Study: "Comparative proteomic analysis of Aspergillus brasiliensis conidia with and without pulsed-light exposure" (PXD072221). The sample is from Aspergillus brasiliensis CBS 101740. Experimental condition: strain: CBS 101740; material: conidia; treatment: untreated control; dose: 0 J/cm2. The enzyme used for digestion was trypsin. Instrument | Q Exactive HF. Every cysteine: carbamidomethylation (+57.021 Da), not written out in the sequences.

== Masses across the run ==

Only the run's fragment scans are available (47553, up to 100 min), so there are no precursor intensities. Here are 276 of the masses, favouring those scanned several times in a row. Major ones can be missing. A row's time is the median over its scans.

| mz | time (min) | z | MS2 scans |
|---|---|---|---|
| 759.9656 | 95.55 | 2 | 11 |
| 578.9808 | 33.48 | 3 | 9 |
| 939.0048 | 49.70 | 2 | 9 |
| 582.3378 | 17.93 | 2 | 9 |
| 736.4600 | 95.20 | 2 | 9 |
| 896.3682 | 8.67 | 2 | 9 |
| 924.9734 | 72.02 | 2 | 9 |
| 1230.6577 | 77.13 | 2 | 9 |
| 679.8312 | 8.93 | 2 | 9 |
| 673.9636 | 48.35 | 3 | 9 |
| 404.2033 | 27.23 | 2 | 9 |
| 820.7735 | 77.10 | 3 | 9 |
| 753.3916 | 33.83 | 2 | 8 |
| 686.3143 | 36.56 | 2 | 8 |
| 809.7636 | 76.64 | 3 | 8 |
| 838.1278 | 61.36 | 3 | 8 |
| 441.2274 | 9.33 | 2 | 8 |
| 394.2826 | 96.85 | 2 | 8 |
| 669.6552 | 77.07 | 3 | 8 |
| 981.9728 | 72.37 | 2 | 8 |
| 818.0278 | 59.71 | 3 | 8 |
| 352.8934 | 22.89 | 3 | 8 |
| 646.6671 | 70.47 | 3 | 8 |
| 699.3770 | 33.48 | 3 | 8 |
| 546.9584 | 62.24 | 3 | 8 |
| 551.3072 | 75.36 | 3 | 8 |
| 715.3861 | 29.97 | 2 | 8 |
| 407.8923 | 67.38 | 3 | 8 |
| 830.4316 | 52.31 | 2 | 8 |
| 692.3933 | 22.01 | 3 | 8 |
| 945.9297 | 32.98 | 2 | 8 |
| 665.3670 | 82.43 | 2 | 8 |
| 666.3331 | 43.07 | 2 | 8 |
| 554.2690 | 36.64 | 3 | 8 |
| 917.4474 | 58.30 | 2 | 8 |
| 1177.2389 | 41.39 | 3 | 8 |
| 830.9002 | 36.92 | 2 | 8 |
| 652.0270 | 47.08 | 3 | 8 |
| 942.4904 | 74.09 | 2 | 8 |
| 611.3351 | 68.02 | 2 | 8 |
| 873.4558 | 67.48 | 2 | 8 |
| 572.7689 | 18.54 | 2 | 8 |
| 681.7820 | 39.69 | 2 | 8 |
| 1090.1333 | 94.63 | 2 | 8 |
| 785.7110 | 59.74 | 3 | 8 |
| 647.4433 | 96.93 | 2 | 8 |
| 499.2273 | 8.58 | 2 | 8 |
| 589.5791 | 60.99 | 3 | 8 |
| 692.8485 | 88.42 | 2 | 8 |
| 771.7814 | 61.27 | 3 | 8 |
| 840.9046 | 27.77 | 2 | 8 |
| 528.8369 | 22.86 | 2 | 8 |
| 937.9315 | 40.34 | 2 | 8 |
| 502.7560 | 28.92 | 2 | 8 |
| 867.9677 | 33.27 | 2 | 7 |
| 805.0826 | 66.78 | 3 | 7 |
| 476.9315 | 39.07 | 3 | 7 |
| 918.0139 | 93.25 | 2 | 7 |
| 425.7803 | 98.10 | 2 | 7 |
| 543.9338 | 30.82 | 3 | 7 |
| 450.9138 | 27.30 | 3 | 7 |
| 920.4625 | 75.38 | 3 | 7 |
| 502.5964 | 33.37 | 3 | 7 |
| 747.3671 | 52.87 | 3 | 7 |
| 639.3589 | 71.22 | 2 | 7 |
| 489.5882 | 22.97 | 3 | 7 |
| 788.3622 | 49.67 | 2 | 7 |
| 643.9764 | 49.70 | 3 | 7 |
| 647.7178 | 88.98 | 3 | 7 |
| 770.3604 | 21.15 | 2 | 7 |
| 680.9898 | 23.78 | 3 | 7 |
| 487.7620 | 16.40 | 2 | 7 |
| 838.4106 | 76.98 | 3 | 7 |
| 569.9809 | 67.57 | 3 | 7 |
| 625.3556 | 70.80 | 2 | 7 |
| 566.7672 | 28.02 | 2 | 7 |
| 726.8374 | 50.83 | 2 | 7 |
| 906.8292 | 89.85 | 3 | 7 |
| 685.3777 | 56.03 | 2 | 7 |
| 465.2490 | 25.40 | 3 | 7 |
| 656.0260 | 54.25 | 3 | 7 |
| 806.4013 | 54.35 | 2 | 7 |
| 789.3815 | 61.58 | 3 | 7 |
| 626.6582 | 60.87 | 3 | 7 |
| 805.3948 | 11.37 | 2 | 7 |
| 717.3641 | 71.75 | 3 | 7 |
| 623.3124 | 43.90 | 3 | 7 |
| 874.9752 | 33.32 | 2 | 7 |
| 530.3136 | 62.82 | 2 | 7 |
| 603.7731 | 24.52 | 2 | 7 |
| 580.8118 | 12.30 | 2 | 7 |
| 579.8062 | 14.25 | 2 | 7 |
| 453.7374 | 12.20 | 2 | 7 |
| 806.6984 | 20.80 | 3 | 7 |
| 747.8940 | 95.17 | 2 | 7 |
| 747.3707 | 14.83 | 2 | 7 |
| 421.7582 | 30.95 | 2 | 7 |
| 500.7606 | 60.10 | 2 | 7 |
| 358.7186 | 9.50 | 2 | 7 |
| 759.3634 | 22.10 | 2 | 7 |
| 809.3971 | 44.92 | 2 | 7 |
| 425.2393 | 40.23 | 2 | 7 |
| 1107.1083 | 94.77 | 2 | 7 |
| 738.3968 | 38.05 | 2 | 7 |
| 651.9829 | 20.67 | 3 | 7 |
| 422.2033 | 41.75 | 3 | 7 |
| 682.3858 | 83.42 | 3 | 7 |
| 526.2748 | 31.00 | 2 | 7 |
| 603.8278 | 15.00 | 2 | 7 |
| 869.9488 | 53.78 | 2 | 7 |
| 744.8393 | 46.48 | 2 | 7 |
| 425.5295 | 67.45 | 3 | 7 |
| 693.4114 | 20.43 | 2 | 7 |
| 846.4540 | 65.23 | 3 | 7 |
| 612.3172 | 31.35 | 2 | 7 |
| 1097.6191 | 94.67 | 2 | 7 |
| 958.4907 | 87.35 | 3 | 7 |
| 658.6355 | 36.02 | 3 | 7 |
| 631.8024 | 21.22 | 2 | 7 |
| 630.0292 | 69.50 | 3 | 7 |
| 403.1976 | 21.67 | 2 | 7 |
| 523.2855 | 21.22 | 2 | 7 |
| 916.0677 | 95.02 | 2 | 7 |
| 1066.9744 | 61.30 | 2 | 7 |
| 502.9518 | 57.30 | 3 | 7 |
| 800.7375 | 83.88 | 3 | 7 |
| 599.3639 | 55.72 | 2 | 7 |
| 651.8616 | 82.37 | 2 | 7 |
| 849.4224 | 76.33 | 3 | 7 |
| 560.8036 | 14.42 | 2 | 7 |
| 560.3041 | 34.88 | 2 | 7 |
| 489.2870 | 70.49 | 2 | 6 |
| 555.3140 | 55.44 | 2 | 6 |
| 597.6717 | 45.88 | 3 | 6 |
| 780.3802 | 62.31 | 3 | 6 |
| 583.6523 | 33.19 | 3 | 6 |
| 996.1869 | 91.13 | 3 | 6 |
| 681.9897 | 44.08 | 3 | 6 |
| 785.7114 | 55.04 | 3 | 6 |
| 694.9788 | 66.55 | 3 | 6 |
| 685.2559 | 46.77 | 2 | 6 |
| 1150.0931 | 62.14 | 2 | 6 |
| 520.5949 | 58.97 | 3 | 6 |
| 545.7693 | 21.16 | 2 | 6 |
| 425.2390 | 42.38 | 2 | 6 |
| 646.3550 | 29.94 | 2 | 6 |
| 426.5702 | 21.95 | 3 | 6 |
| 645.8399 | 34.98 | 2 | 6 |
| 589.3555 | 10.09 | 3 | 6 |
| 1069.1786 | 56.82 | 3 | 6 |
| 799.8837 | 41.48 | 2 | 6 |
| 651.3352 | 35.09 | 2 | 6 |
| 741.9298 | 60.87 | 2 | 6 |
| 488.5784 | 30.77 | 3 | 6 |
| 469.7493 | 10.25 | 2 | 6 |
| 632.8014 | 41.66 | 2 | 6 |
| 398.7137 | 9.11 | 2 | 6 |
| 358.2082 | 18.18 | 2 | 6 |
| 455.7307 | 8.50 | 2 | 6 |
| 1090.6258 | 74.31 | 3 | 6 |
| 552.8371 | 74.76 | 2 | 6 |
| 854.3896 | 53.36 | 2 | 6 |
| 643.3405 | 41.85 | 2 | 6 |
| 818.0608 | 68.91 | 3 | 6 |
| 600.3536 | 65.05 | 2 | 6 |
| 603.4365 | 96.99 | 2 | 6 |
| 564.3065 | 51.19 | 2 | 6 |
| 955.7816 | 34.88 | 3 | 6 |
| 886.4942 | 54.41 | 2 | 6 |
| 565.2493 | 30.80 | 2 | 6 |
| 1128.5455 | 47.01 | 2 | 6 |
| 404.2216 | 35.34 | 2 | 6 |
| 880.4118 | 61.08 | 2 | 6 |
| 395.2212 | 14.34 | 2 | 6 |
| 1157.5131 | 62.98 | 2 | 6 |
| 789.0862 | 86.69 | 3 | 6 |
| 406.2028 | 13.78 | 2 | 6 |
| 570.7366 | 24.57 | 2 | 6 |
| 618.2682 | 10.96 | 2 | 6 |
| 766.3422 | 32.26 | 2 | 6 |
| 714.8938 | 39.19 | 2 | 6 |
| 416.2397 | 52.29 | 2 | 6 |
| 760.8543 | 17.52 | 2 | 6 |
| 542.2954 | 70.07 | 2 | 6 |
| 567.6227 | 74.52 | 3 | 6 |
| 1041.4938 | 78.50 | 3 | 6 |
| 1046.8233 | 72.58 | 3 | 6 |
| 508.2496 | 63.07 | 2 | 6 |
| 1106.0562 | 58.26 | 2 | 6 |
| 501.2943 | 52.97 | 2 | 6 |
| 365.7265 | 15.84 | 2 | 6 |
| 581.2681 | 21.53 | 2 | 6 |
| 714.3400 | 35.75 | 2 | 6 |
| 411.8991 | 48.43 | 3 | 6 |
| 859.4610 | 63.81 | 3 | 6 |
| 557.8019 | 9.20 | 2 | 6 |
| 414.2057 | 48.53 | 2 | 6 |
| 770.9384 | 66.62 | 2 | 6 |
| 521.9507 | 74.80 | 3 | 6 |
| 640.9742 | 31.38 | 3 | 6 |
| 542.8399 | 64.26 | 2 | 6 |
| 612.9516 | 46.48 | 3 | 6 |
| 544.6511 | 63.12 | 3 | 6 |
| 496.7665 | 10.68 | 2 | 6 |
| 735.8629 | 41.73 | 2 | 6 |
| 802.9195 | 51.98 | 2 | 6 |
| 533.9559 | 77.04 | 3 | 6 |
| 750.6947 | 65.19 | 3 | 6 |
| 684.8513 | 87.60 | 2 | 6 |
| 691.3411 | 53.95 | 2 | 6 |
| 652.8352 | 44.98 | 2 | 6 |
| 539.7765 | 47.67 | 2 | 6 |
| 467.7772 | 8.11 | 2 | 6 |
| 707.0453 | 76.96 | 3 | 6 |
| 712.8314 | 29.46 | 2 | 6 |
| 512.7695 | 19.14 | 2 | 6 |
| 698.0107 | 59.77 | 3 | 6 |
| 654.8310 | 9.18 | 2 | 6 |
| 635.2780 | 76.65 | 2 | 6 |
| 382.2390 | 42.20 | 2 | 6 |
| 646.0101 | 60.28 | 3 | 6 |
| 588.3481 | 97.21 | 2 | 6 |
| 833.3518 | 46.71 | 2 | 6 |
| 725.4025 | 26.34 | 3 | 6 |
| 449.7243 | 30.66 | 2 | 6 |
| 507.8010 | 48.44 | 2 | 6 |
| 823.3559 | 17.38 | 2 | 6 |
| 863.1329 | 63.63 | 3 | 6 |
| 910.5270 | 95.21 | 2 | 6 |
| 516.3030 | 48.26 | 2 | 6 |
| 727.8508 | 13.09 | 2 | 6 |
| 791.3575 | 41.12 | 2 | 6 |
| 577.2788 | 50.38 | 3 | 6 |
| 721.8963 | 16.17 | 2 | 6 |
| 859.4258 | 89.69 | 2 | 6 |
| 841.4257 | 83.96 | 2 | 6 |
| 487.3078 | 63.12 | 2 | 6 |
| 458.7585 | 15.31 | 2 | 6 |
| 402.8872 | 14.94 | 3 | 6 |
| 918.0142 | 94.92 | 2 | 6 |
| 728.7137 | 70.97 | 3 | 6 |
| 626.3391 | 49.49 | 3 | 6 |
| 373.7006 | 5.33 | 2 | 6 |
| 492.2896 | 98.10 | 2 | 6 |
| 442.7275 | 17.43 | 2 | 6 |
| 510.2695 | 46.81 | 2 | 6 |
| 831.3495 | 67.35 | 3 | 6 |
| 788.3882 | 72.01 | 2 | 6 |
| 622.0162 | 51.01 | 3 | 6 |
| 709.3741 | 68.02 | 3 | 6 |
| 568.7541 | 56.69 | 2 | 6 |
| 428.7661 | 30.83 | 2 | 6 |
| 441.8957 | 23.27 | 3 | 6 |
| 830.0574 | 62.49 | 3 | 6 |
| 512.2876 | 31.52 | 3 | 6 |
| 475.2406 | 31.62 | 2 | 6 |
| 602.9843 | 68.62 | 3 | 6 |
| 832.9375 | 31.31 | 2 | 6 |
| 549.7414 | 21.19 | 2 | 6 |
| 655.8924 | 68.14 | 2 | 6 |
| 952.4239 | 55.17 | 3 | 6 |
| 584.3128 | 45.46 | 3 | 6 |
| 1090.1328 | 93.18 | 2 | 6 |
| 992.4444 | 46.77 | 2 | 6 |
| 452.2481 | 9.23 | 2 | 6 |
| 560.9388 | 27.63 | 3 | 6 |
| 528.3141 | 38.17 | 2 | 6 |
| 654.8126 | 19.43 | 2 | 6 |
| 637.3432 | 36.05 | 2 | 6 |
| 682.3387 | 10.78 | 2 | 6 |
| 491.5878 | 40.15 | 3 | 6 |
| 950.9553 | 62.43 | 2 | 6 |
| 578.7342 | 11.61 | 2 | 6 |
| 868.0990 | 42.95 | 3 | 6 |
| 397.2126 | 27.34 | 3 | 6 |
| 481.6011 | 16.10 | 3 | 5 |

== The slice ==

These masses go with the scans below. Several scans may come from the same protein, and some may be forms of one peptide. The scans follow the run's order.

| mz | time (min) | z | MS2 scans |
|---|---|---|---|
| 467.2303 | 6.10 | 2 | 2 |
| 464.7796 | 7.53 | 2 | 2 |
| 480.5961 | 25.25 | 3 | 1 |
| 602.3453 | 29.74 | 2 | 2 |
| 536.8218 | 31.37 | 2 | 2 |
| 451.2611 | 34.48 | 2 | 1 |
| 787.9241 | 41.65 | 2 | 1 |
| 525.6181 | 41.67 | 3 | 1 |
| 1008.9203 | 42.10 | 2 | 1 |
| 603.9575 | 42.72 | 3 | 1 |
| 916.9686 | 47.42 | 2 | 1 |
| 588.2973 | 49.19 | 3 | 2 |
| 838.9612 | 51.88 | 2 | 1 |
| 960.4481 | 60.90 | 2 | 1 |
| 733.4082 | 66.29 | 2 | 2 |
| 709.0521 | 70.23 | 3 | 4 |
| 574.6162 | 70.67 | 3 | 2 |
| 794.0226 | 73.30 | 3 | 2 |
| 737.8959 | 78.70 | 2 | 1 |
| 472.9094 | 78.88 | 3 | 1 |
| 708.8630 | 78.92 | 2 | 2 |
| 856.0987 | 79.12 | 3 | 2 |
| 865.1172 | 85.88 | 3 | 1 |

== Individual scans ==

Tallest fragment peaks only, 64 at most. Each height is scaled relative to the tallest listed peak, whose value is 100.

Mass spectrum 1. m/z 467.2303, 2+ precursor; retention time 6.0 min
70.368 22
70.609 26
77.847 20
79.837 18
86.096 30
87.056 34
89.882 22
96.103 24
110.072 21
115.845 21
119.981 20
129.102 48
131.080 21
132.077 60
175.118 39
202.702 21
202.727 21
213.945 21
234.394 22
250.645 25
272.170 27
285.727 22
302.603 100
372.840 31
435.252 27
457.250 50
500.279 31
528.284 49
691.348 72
Leading candidate: NQYAANPR [0.99]
Marked peaks: 87.056 (a1), 175.118 (y1), 272.170 (y2), 457.250 (y4), 528.284 (y5), 691.348 (y6)

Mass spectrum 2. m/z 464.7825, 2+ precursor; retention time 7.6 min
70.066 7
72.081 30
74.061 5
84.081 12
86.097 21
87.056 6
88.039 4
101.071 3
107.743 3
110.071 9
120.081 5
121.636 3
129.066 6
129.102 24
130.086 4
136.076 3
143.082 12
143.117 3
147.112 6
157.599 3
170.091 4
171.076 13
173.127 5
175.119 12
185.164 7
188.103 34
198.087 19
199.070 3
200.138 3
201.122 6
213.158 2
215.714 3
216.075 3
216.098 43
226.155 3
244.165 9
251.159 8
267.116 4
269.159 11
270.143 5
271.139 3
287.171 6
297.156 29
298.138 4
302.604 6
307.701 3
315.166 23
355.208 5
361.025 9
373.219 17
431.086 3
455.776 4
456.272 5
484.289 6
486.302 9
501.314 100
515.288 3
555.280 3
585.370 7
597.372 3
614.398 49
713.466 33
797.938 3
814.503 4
Leading candidate: NTVIPTRK [0.99]
Marked peaks: 70.066 (immonium P), 72.081 (immonium V), 74.061 (immonium T), 84.081 (immonium K-NH3), 86.097 (immonium L/I), 87.056 (a1), 129.102 (y1-H2O), 130.086 (y1-NH3), 147.112 (y1), 173.127 (internal-TV-CO), 185.164 (internal-VI-CO), 188.103 (a2), 198.087 (b2-H2O), 199.070 (b2-NH3), 201.122 (internal-TV), 213.158 (internal-VI), 216.098 (b2), 251.159 (y4^2), 287.171 (a3), 297.156 (b3-H2O), 298.138 (b3-NH3), 307.701 (y5^2), 315.166 (b3), 355.208 (internal-PTR), 455.776 (prec-H2O^2), 456.272 (prec-NH3^2), 484.289 (y4-NH3), 501.314 (y4), 597.372 (y5-NH3), 614.398 (y5), 713.466 (y6), 814.503 (y7)

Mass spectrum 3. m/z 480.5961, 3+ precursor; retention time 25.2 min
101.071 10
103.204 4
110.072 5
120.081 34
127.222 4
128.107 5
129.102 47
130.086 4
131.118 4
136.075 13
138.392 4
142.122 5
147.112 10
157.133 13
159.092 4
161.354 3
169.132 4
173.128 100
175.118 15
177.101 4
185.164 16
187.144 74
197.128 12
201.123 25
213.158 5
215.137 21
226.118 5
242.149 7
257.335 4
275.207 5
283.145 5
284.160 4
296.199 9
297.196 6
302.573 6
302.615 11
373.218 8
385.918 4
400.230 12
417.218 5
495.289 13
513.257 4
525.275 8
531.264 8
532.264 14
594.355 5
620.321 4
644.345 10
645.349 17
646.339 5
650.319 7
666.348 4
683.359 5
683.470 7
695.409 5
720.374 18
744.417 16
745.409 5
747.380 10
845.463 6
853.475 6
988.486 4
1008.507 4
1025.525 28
Leading candidate: TVTLGDGTTVGYKK [0.99]
Marked peaks: 129.102 (y1-H2O), 130.086 (y1-NH3), 136.075 (immonium Y), 147.112 (y1), 173.128 (a2), 201.123 (b2), 275.207 (y2), 284.160 (b3-H2O), 495.289 (y4), 513.257 (y10^2), 594.355 (y5), 620.321 (y12^2), 695.409 (y6), 853.475 (y8), 1008.507 (y10-NH3), 1025.525 (y10)

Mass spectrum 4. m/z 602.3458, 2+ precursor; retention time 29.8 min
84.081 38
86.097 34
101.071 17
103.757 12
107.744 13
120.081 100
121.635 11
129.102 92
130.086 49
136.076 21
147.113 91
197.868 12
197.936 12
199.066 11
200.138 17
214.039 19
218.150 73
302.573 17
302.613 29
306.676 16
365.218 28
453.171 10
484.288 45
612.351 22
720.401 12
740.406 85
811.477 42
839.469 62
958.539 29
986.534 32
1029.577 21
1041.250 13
Leading candidate: RLVDGAQVFAK [0.99]
Marked peaks: 84.081 (immonium K-NH3), 86.097 (immonium L/I), 101.071 (immonium Q), 120.081 (immonium F), 129.102 (y1-H2O), 130.086 (y1-NH3), 147.113 (y1), 200.138 (y2-H2O), 218.150 (y2), 306.676 (b6^2), 365.218 (y3), 484.288 (b4), 612.351 (b6), 720.401 (y7), 740.406 (b7), 811.477 (a8), 839.469 (b8), 958.539 (a9), 986.534 (b9), 1029.577 (y10-H2O)

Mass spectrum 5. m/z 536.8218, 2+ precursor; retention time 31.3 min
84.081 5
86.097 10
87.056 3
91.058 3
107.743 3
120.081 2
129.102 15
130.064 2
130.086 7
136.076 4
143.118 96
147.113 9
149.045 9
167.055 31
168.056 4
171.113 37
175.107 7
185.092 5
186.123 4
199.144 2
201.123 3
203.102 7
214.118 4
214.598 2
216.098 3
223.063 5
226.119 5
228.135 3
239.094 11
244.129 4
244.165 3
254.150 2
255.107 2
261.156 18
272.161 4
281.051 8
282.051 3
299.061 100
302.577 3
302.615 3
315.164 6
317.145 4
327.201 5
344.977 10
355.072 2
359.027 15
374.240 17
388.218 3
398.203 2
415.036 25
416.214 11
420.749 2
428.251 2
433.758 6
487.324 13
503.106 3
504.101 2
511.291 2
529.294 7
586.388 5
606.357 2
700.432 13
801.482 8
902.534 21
Leading candidate: AVTTNVILNK [0.99]
Marked peaks: 84.081 (immonium K-NH3), 86.097 (immonium L/I), 87.056 (immonium N), 129.102 (y1-H2O), 130.086 (y1-NH3), 143.118 (a2), 147.113 (y1), 171.113 (b2), 175.107 (internal-TT-CO), 185.092 (internal-TT-H2O), 186.123 (internal-NV-CO), 201.123 (internal-VT), 203.102 (internal-TT), 214.118 (internal-NV), 216.098 (internal-TN), 228.135 (internal-LN), 244.129 (y2-NH3), 244.165 (a3), 254.150 (b3-H2O), 261.156 (y2), 272.161 (b3), 315.164 (internal-TNV), 317.145 (internal-TTN), 327.201 (internal-NVI), 374.240 (y3), 416.214 (internal-VTTN), 428.251 (internal-TNVI), 487.324 (y4), 586.388 (y5), 700.432 (y6), 801.482 (y7), 902.534 (y8)

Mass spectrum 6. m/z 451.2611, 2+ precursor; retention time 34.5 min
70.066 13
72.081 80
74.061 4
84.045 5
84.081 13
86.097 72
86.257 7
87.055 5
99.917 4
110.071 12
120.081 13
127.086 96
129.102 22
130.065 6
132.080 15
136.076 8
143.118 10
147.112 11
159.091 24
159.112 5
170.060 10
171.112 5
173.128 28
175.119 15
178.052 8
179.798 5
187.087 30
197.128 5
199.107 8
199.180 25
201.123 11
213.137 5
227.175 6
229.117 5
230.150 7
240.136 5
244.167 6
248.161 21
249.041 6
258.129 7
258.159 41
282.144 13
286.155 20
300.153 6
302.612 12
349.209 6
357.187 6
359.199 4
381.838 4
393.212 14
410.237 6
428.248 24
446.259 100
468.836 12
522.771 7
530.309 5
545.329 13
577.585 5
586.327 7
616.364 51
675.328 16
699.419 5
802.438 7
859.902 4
Leading candidate: VWAVPTTK [0.99]
Marked peaks: 70.066 (immonium P), 72.081 (immonium V), 74.061 (immonium T), 84.081 (immonium K-NH3), 129.102 (y1-H2O), 143.118 (internal-AV-CO), 147.112 (y1), 159.091 (immonium W), 171.112 (internal-AV), 197.128 (internal-VP), 199.107 (internal-PT), 230.150 (y2-H2O), 248.161 (y2), 258.159 (a2), 282.144 (internal-PTT-H2O), 286.155 (b2), 300.153 (internal-PTT), 349.209 (y3), 357.187 (b3), 393.212 (y7-NH3^2), 428.248 (y4-H2O), 446.259 (y4), 545.329 (y5), 616.364 (y6), 802.438 (y7)

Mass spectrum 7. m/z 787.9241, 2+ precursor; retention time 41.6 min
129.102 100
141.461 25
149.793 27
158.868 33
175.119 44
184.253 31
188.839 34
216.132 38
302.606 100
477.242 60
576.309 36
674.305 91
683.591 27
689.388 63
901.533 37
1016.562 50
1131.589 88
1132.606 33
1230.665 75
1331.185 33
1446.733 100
Leading candidate: KSEVDDIVLVGGSTR [0.99]
Marked peaks: 175.119 (y1), 216.132 (b2), 477.242 (y5), 576.309 (y6), 674.305 (b6), 689.388 (y7), 901.533 (y9), 1016.562 (y10), 1131.589 (y11), 1230.665 (y12), 1446.733 (y14)

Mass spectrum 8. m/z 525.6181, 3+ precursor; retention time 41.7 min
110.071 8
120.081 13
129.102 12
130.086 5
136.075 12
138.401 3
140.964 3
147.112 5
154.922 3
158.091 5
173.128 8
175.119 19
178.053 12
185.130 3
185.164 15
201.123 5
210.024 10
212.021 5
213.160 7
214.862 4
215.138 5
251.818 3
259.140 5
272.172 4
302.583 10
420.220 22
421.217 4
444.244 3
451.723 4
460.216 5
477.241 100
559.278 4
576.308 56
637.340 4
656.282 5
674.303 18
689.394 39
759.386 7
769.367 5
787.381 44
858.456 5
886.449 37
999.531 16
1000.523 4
The same neutral mass as scan 7, in a different charge state and at about the same time. Shared peaks include that scan's b6, y1, y5, y6 and y7.
Leading candidate: KSEVDDIVLVGGSTR [0.99]
Marked peaks: 158.091 (y1-NH3), 175.119 (y1), 185.164 (internal-IV-CO), 213.160 (internal-IV), 259.140 (y2-NH3), 420.220 (y4), 444.244 (b4), 460.216 (y5-NH3), 477.241 (y5), 559.278 (b5), 576.308 (y6), 656.282 (b6-H2O), 674.303 (b6), 689.394 (y7), 759.386 (a7), 769.367 (b7-H2O), 787.381 (b7), 858.456 (a8), 886.449 (b8), 999.531 (b9)

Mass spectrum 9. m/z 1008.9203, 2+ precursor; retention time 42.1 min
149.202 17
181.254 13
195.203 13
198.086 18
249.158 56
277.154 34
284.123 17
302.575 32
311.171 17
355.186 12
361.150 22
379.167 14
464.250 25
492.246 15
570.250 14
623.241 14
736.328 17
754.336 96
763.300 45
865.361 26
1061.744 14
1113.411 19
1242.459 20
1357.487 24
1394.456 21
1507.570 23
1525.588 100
Leading candidate: LYGSAPADEDDEPSGHDEL [0.90]
Marked peaks: 249.158 (a2), 277.154 (b2), 284.123 (internal-PAD), 464.250 (a5), 492.246 (b5), 570.250 (y5), 623.241 (internal-PSGHDE), 736.328 (y7-H2O), 754.336 (y7), 763.300 (y14^2), 865.361 (y8-H2O), 1242.459 (y11), 1357.487 (y12), 1507.570 (y14-H2O), 1525.588 (y14)

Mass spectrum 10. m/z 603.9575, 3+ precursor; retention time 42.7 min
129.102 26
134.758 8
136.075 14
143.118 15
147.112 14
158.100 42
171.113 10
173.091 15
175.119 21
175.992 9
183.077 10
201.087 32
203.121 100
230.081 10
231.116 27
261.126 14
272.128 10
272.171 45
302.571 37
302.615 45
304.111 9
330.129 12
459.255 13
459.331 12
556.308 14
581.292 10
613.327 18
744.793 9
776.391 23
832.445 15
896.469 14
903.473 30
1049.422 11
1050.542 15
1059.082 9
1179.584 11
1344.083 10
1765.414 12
Leading candidate: MVAEAEEFAEEDKAIK [0.90]
Marked peaks: 129.102 (y1-H2O), 147.112 (y1), 203.121 (a2), 231.116 (b2), 330.129 (internal-EAE), 459.331 (y4), 581.292 (y10-H2O^2), 832.445 (y7), 903.473 (y8), 1050.542 (y9), 1179.584 (y10)
Likely also present: GILM(ox)YGPPGTGK/2 at m/z 603.82, with 171.113 (b2), 459.255 (y5), 556.308 (y6), 613.327 (y7), 776.391 (y8)

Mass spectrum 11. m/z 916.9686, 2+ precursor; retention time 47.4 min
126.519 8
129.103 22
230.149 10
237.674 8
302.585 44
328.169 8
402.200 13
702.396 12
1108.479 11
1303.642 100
Leading candidate: VSNTKPQNFDEWIVR [0.60]
Marked peaks: 230.149 (internal-TK), 402.200 (b4), 702.396 (y5), 1303.642 (y10)

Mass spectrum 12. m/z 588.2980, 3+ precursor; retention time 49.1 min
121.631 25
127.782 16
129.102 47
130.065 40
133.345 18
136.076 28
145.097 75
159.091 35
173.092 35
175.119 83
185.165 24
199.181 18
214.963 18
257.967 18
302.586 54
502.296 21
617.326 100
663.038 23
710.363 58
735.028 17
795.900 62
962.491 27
Leading candidate: TAGNWGPNATFRFPAR [0.90]
Marked peaks: 145.097 (a2), 159.091 (immonium W), 173.092 (b2), 175.119 (y1), 617.326 (y11^2), 710.363 (y12^2), 795.900 (y14^2)

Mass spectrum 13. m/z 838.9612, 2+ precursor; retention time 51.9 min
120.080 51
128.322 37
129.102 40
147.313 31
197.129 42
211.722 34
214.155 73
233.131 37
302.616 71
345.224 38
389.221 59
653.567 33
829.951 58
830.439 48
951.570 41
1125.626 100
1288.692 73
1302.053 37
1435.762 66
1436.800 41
Leading candidate: QLFYSSTHVIGVGIR [0.90]
Marked peaks: 120.080 (immonium F), 214.155 (a2), 345.224 (y3), 389.221 (b3), 829.951 (prec-H2O^2), 830.439 (prec-NH3^2), 951.570 (y9), 1125.626 (y11), 1288.692 (y12), 1435.762 (y13)

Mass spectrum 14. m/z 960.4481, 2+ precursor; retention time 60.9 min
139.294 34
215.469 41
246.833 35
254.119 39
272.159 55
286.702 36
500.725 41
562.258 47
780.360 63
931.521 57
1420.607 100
Leading candidate: SLAVEPNNEWFASGAGDR [0.60]
Marked peaks: 272.159 (b3), 562.258 (y6), 780.360 (y8), 1420.607 (y13)

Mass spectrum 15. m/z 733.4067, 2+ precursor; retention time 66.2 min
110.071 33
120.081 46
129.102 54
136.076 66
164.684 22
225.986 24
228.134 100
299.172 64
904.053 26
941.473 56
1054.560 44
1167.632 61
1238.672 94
Leading candidate: VQALLEEFFGGKK [0.90]
Marked peaks: 120.081 (immonium F), 129.102 (y1-H2O), 228.134 (b2), 299.172 (b3), 941.473 (y8), 1054.560 (y9), 1167.632 (y10), 1238.672 (y11)

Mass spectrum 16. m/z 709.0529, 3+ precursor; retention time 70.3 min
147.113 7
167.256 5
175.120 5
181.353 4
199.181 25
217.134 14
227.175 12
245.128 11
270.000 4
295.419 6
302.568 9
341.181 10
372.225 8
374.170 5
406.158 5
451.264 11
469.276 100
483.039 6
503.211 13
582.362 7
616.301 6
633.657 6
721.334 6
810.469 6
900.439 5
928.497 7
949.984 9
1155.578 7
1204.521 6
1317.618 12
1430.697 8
Leading candidate: ILPFEEIKTEDDLIPPGAK [0.90]
Marked peaks: 147.113 (y1), 199.181 (a2), 217.134 (internal-PF-CO), 227.175 (b2), 245.128 (internal-PF), 372.225 (y4), 374.170 (internal-PFE), 406.158 (internal-FEE), 469.276 (y5), 503.211 (internal-PFEE), 582.362 (y6), 633.657 (y17^3), 810.469 (y8), 949.984 (y17^2), 1155.578 (y11), 1430.697 (b12)

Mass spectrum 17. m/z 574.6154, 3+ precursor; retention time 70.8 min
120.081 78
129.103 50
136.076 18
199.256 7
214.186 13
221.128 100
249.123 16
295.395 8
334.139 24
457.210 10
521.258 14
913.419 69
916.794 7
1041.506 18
Leading candidate: TFADFVKPEYWYR [0.90]
Marked peaks: 120.081 (immonium F), 136.076 (immonium Y), 221.128 (a2), 249.123 (b2), 334.139 (internal-FAD), 457.210 (y6^2), 521.258 (y7^2), 913.419 (y6), 1041.506 (y7)

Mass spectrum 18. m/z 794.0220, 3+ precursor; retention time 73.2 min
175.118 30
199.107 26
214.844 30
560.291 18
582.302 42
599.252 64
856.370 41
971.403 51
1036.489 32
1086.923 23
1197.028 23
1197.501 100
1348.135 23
Leading candidate: IGDKCWLYFPEDNCPFYR [0.90]
Marked peaks: 175.118 (y1), 199.107 (b4-NH3^2), 582.302 (y4), 599.252 (y9^2), 856.370 (y6), 971.403 (y7), 1036.489 (b8), 1197.501 (y9)

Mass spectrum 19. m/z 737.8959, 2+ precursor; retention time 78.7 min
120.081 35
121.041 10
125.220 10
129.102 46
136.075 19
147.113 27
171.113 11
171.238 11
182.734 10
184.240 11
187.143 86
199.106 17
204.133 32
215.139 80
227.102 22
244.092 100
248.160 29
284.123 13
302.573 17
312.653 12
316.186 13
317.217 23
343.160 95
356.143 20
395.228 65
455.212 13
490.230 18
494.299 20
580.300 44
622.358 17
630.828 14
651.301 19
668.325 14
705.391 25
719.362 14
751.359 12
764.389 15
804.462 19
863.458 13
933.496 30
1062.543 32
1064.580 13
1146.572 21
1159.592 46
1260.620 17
Leading candidate: TLTPEEVSAMVLGK [0.99]
Marked peaks: 129.102 (y1-H2O), 147.113 (y1), 171.113 (internal-LG), 187.143 (a2), 199.106 (internal-TP), 204.133 (y2), 215.139 (b2), 227.102 (internal-PE), 316.186 (b3), 317.217 (y3), 356.143 (internal-PEE), 395.228 (b4-H2O), 455.212 (internal-PEEV), 580.300 (y11^2), 630.828 (y12^2), 705.391 (y7), 804.462 (y8), 933.496 (y9), 1062.543 (y10), 1159.592 (y11), 1260.620 (y12)

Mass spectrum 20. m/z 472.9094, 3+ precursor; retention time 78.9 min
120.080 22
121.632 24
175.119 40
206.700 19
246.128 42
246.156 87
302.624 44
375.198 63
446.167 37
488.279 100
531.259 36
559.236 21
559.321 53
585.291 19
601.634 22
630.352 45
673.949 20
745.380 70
Leading candidate: CIDGLIDAALEAR [0.99]
Marked peaks: 175.119 (y1), 246.128 (a2), 246.156 (y2), 375.198 (y3), 446.167 (b4), 488.279 (y4), 559.321 (y5), 630.352 (y6), 745.380 (y7)

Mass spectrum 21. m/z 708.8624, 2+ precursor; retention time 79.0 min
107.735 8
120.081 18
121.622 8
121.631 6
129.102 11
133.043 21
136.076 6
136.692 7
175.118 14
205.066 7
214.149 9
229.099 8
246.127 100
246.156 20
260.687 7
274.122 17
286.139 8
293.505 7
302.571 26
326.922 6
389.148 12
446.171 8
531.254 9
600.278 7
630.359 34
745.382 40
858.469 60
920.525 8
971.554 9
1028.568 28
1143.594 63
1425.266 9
Same neutral mass as scan 20, at another charge and at about the same time. Recurring here: scan 20's b4, y1, y2, y6 and y7.
Leading candidate: CIDGLIDAALEAR [0.99]
Marked peaks: 133.043 (a1), 175.118 (y1), 246.127 (a2), 246.156 (y2), 274.122 (b2), 286.139 (internal-IDG), 389.148 (b3), 446.171 (b4), 630.359 (y6), 745.382 (y7), 858.469 (y8), 971.554 (y9), 1028.568 (y10), 1143.594 (y11)

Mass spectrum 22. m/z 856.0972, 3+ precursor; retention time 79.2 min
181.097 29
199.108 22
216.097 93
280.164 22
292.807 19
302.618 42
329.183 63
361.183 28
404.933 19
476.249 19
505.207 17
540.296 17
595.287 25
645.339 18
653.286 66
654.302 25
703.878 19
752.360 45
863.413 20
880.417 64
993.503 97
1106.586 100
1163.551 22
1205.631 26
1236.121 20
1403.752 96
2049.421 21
Leading candidate: SQIFSTAADNQPTVLIQVYEGER [0.99]
Marked peaks: 181.097 (y3^2), 199.108 (internal-PT), 216.097 (b2), 329.183 (b3), 361.183 (y3), 476.249 (b4), 645.339 (y11-NH3^2), 653.286 (y5), 752.360 (y6), 880.417 (y7), 993.503 (y8), 1106.586 (y9), 1163.551 (b11), 1403.752 (y12)

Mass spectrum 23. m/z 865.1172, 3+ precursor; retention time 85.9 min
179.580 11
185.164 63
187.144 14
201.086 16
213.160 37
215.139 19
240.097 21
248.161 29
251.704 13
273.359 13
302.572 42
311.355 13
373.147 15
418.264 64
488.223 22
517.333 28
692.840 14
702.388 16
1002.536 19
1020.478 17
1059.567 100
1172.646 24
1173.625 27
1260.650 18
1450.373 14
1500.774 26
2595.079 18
Leading candidate: LVSTMAVDYLAEQIGDQELVGLTK [0.90]
Marked peaks: 185.164 (a2), 187.144 (internal-LT-CO), 201.086 (internal-AE), 213.160 (b2), 215.139 (internal-LT), 248.161 (y2), 418.264 (y4), 517.333 (y5), 702.388 (b7), 1002.536 (y9), 1059.567 (y10), 1172.646 (y11), 1500.774 (y14)

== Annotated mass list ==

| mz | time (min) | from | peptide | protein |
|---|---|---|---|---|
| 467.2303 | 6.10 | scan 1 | NQYAANPR | Endoplasmic reticulum chaperone BIP (A0A1L9V1X6) |
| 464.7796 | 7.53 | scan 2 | NTVIPTRK | Endoplasmic reticulum chaperone BIP (A0A1L9V1X6) |
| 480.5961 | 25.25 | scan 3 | TVTLGDGTTVGYKK | Amine oxidase domain-containing protein (A0A1L9UWC2) |
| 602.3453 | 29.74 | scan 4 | RLVDGAQVFAK | Amine oxidase domain-containing protein (A0A1L9UWC2) |
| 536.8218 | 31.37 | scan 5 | AVTTNVILNK | Amine oxidase domain-containing protein (A0A1L9UWC2) |
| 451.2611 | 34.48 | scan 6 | VWAVPTTK | Amine oxidase domain-containing protein (A0A1L9UWC2) |
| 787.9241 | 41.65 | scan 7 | KSEVDDIVLVGGSTR | Endoplasmic reticulum chaperone BIP (A0A1L9V1X6) |
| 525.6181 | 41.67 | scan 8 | KSEVDDIVLVGGSTR | Endoplasmic reticulum chaperone BIP (A0A1L9V1X6) |
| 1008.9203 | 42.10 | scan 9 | LYGSAPADEDDEPSGHDEL | Endoplasmic reticulum chaperone BIP (A0A1L9V1X6) |
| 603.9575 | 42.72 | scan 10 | MVAEAEEFAEEDKAIK | Endoplasmic reticulum chaperone BIP (A0A1L9V1X6) |
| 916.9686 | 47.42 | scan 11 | VSNTKPQNFDEWIVR (uncertain) | Amine oxidase domain-containing protein (A0A1L9UWC2), if the peptide is right |
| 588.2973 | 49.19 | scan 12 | TAGNWGPNATFRFPAR | Amine oxidase domain-containing protein (A0A1L9UWC2) |
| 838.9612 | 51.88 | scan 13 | QLFYSSTHVIGVGIR | Amine oxidase domain-containing protein (A0A1L9UWC2) |
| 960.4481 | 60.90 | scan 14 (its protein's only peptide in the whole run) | SLAVEPNNEWFASGAGDR (uncertain) | Pre-mRNA-splicing factor PRP46 (A0A1L9UQ50), if the peptide is right (rests on one peptide) |
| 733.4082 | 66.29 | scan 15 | VQALLEEFFGGKK | Endoplasmic reticulum chaperone BIP (A0A1L9V1X6) |
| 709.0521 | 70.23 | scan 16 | ILPFEEIKTEDDLIPPGAK | Cytochrome c oxidase subunit 4, mitochondrial (A0A1L9UM82) |
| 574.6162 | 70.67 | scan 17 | TFADFVKPEYWYR | Cytochrome c oxidase subunit 4, mitochondrial (A0A1L9UM82) |
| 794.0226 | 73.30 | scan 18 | IGDKCWLYFPEDNCPFYR | Amine oxidase domain-containing protein (A0A1L9UWC2) |
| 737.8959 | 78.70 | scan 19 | TLTPEEVSAMVLGK | Endoplasmic reticulum chaperone BIP (A0A1L9V1X6) |
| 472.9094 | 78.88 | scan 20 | CIDGLIDAALEAR | Amine oxidase domain-containing protein (A0A1L9UWC2) |
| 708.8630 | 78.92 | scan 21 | CIDGLIDAALEAR | Amine oxidase domain-containing protein (A0A1L9UWC2) |
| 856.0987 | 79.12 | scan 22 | SQIFSTAADNQPTVLIQVYEGER | Endoplasmic reticulum chaperone BIP (A0A1L9V1X6) |
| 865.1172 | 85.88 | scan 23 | LVSTMAVDYLAEQIGDQELVGLTK | Amine oxidase domain-containing protein (A0A1L9UWC2) |

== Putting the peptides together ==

- Scans 1, 2, 7, 8, 9, 10, 15, 19 and 22: 8 peptides of Endoplasmic reticulum chaperone BIP (ASPBRDRAFT_25437, A0A1L9V1X6). These scans cover residues 102-109, 158-171, 372-386, 390-402, 459-489, 560-575 and 654-672 of its 672 residues.
- Scans 3, 4, 5, 6, 12, 13, 18, 20, 21 and 23: 9 peptides of Amine oxidase domain-containing protein (ASPBRDRAFT_38309, A0A1L9UWC2). These scans cover residues 143-155, 188-195, 212-237, 273-325, 332-349 and 518-528 of its 532 residues. Scan 11 may belong here too.
- Scans 16 and 17: 2 peptides of Cytochrome c oxidase subunit 4, mitochondrial (ASPBRDRAFT_123195, A0A1L9UM82). These scans cover residues 44-62 and 182-194 of its 194 residues.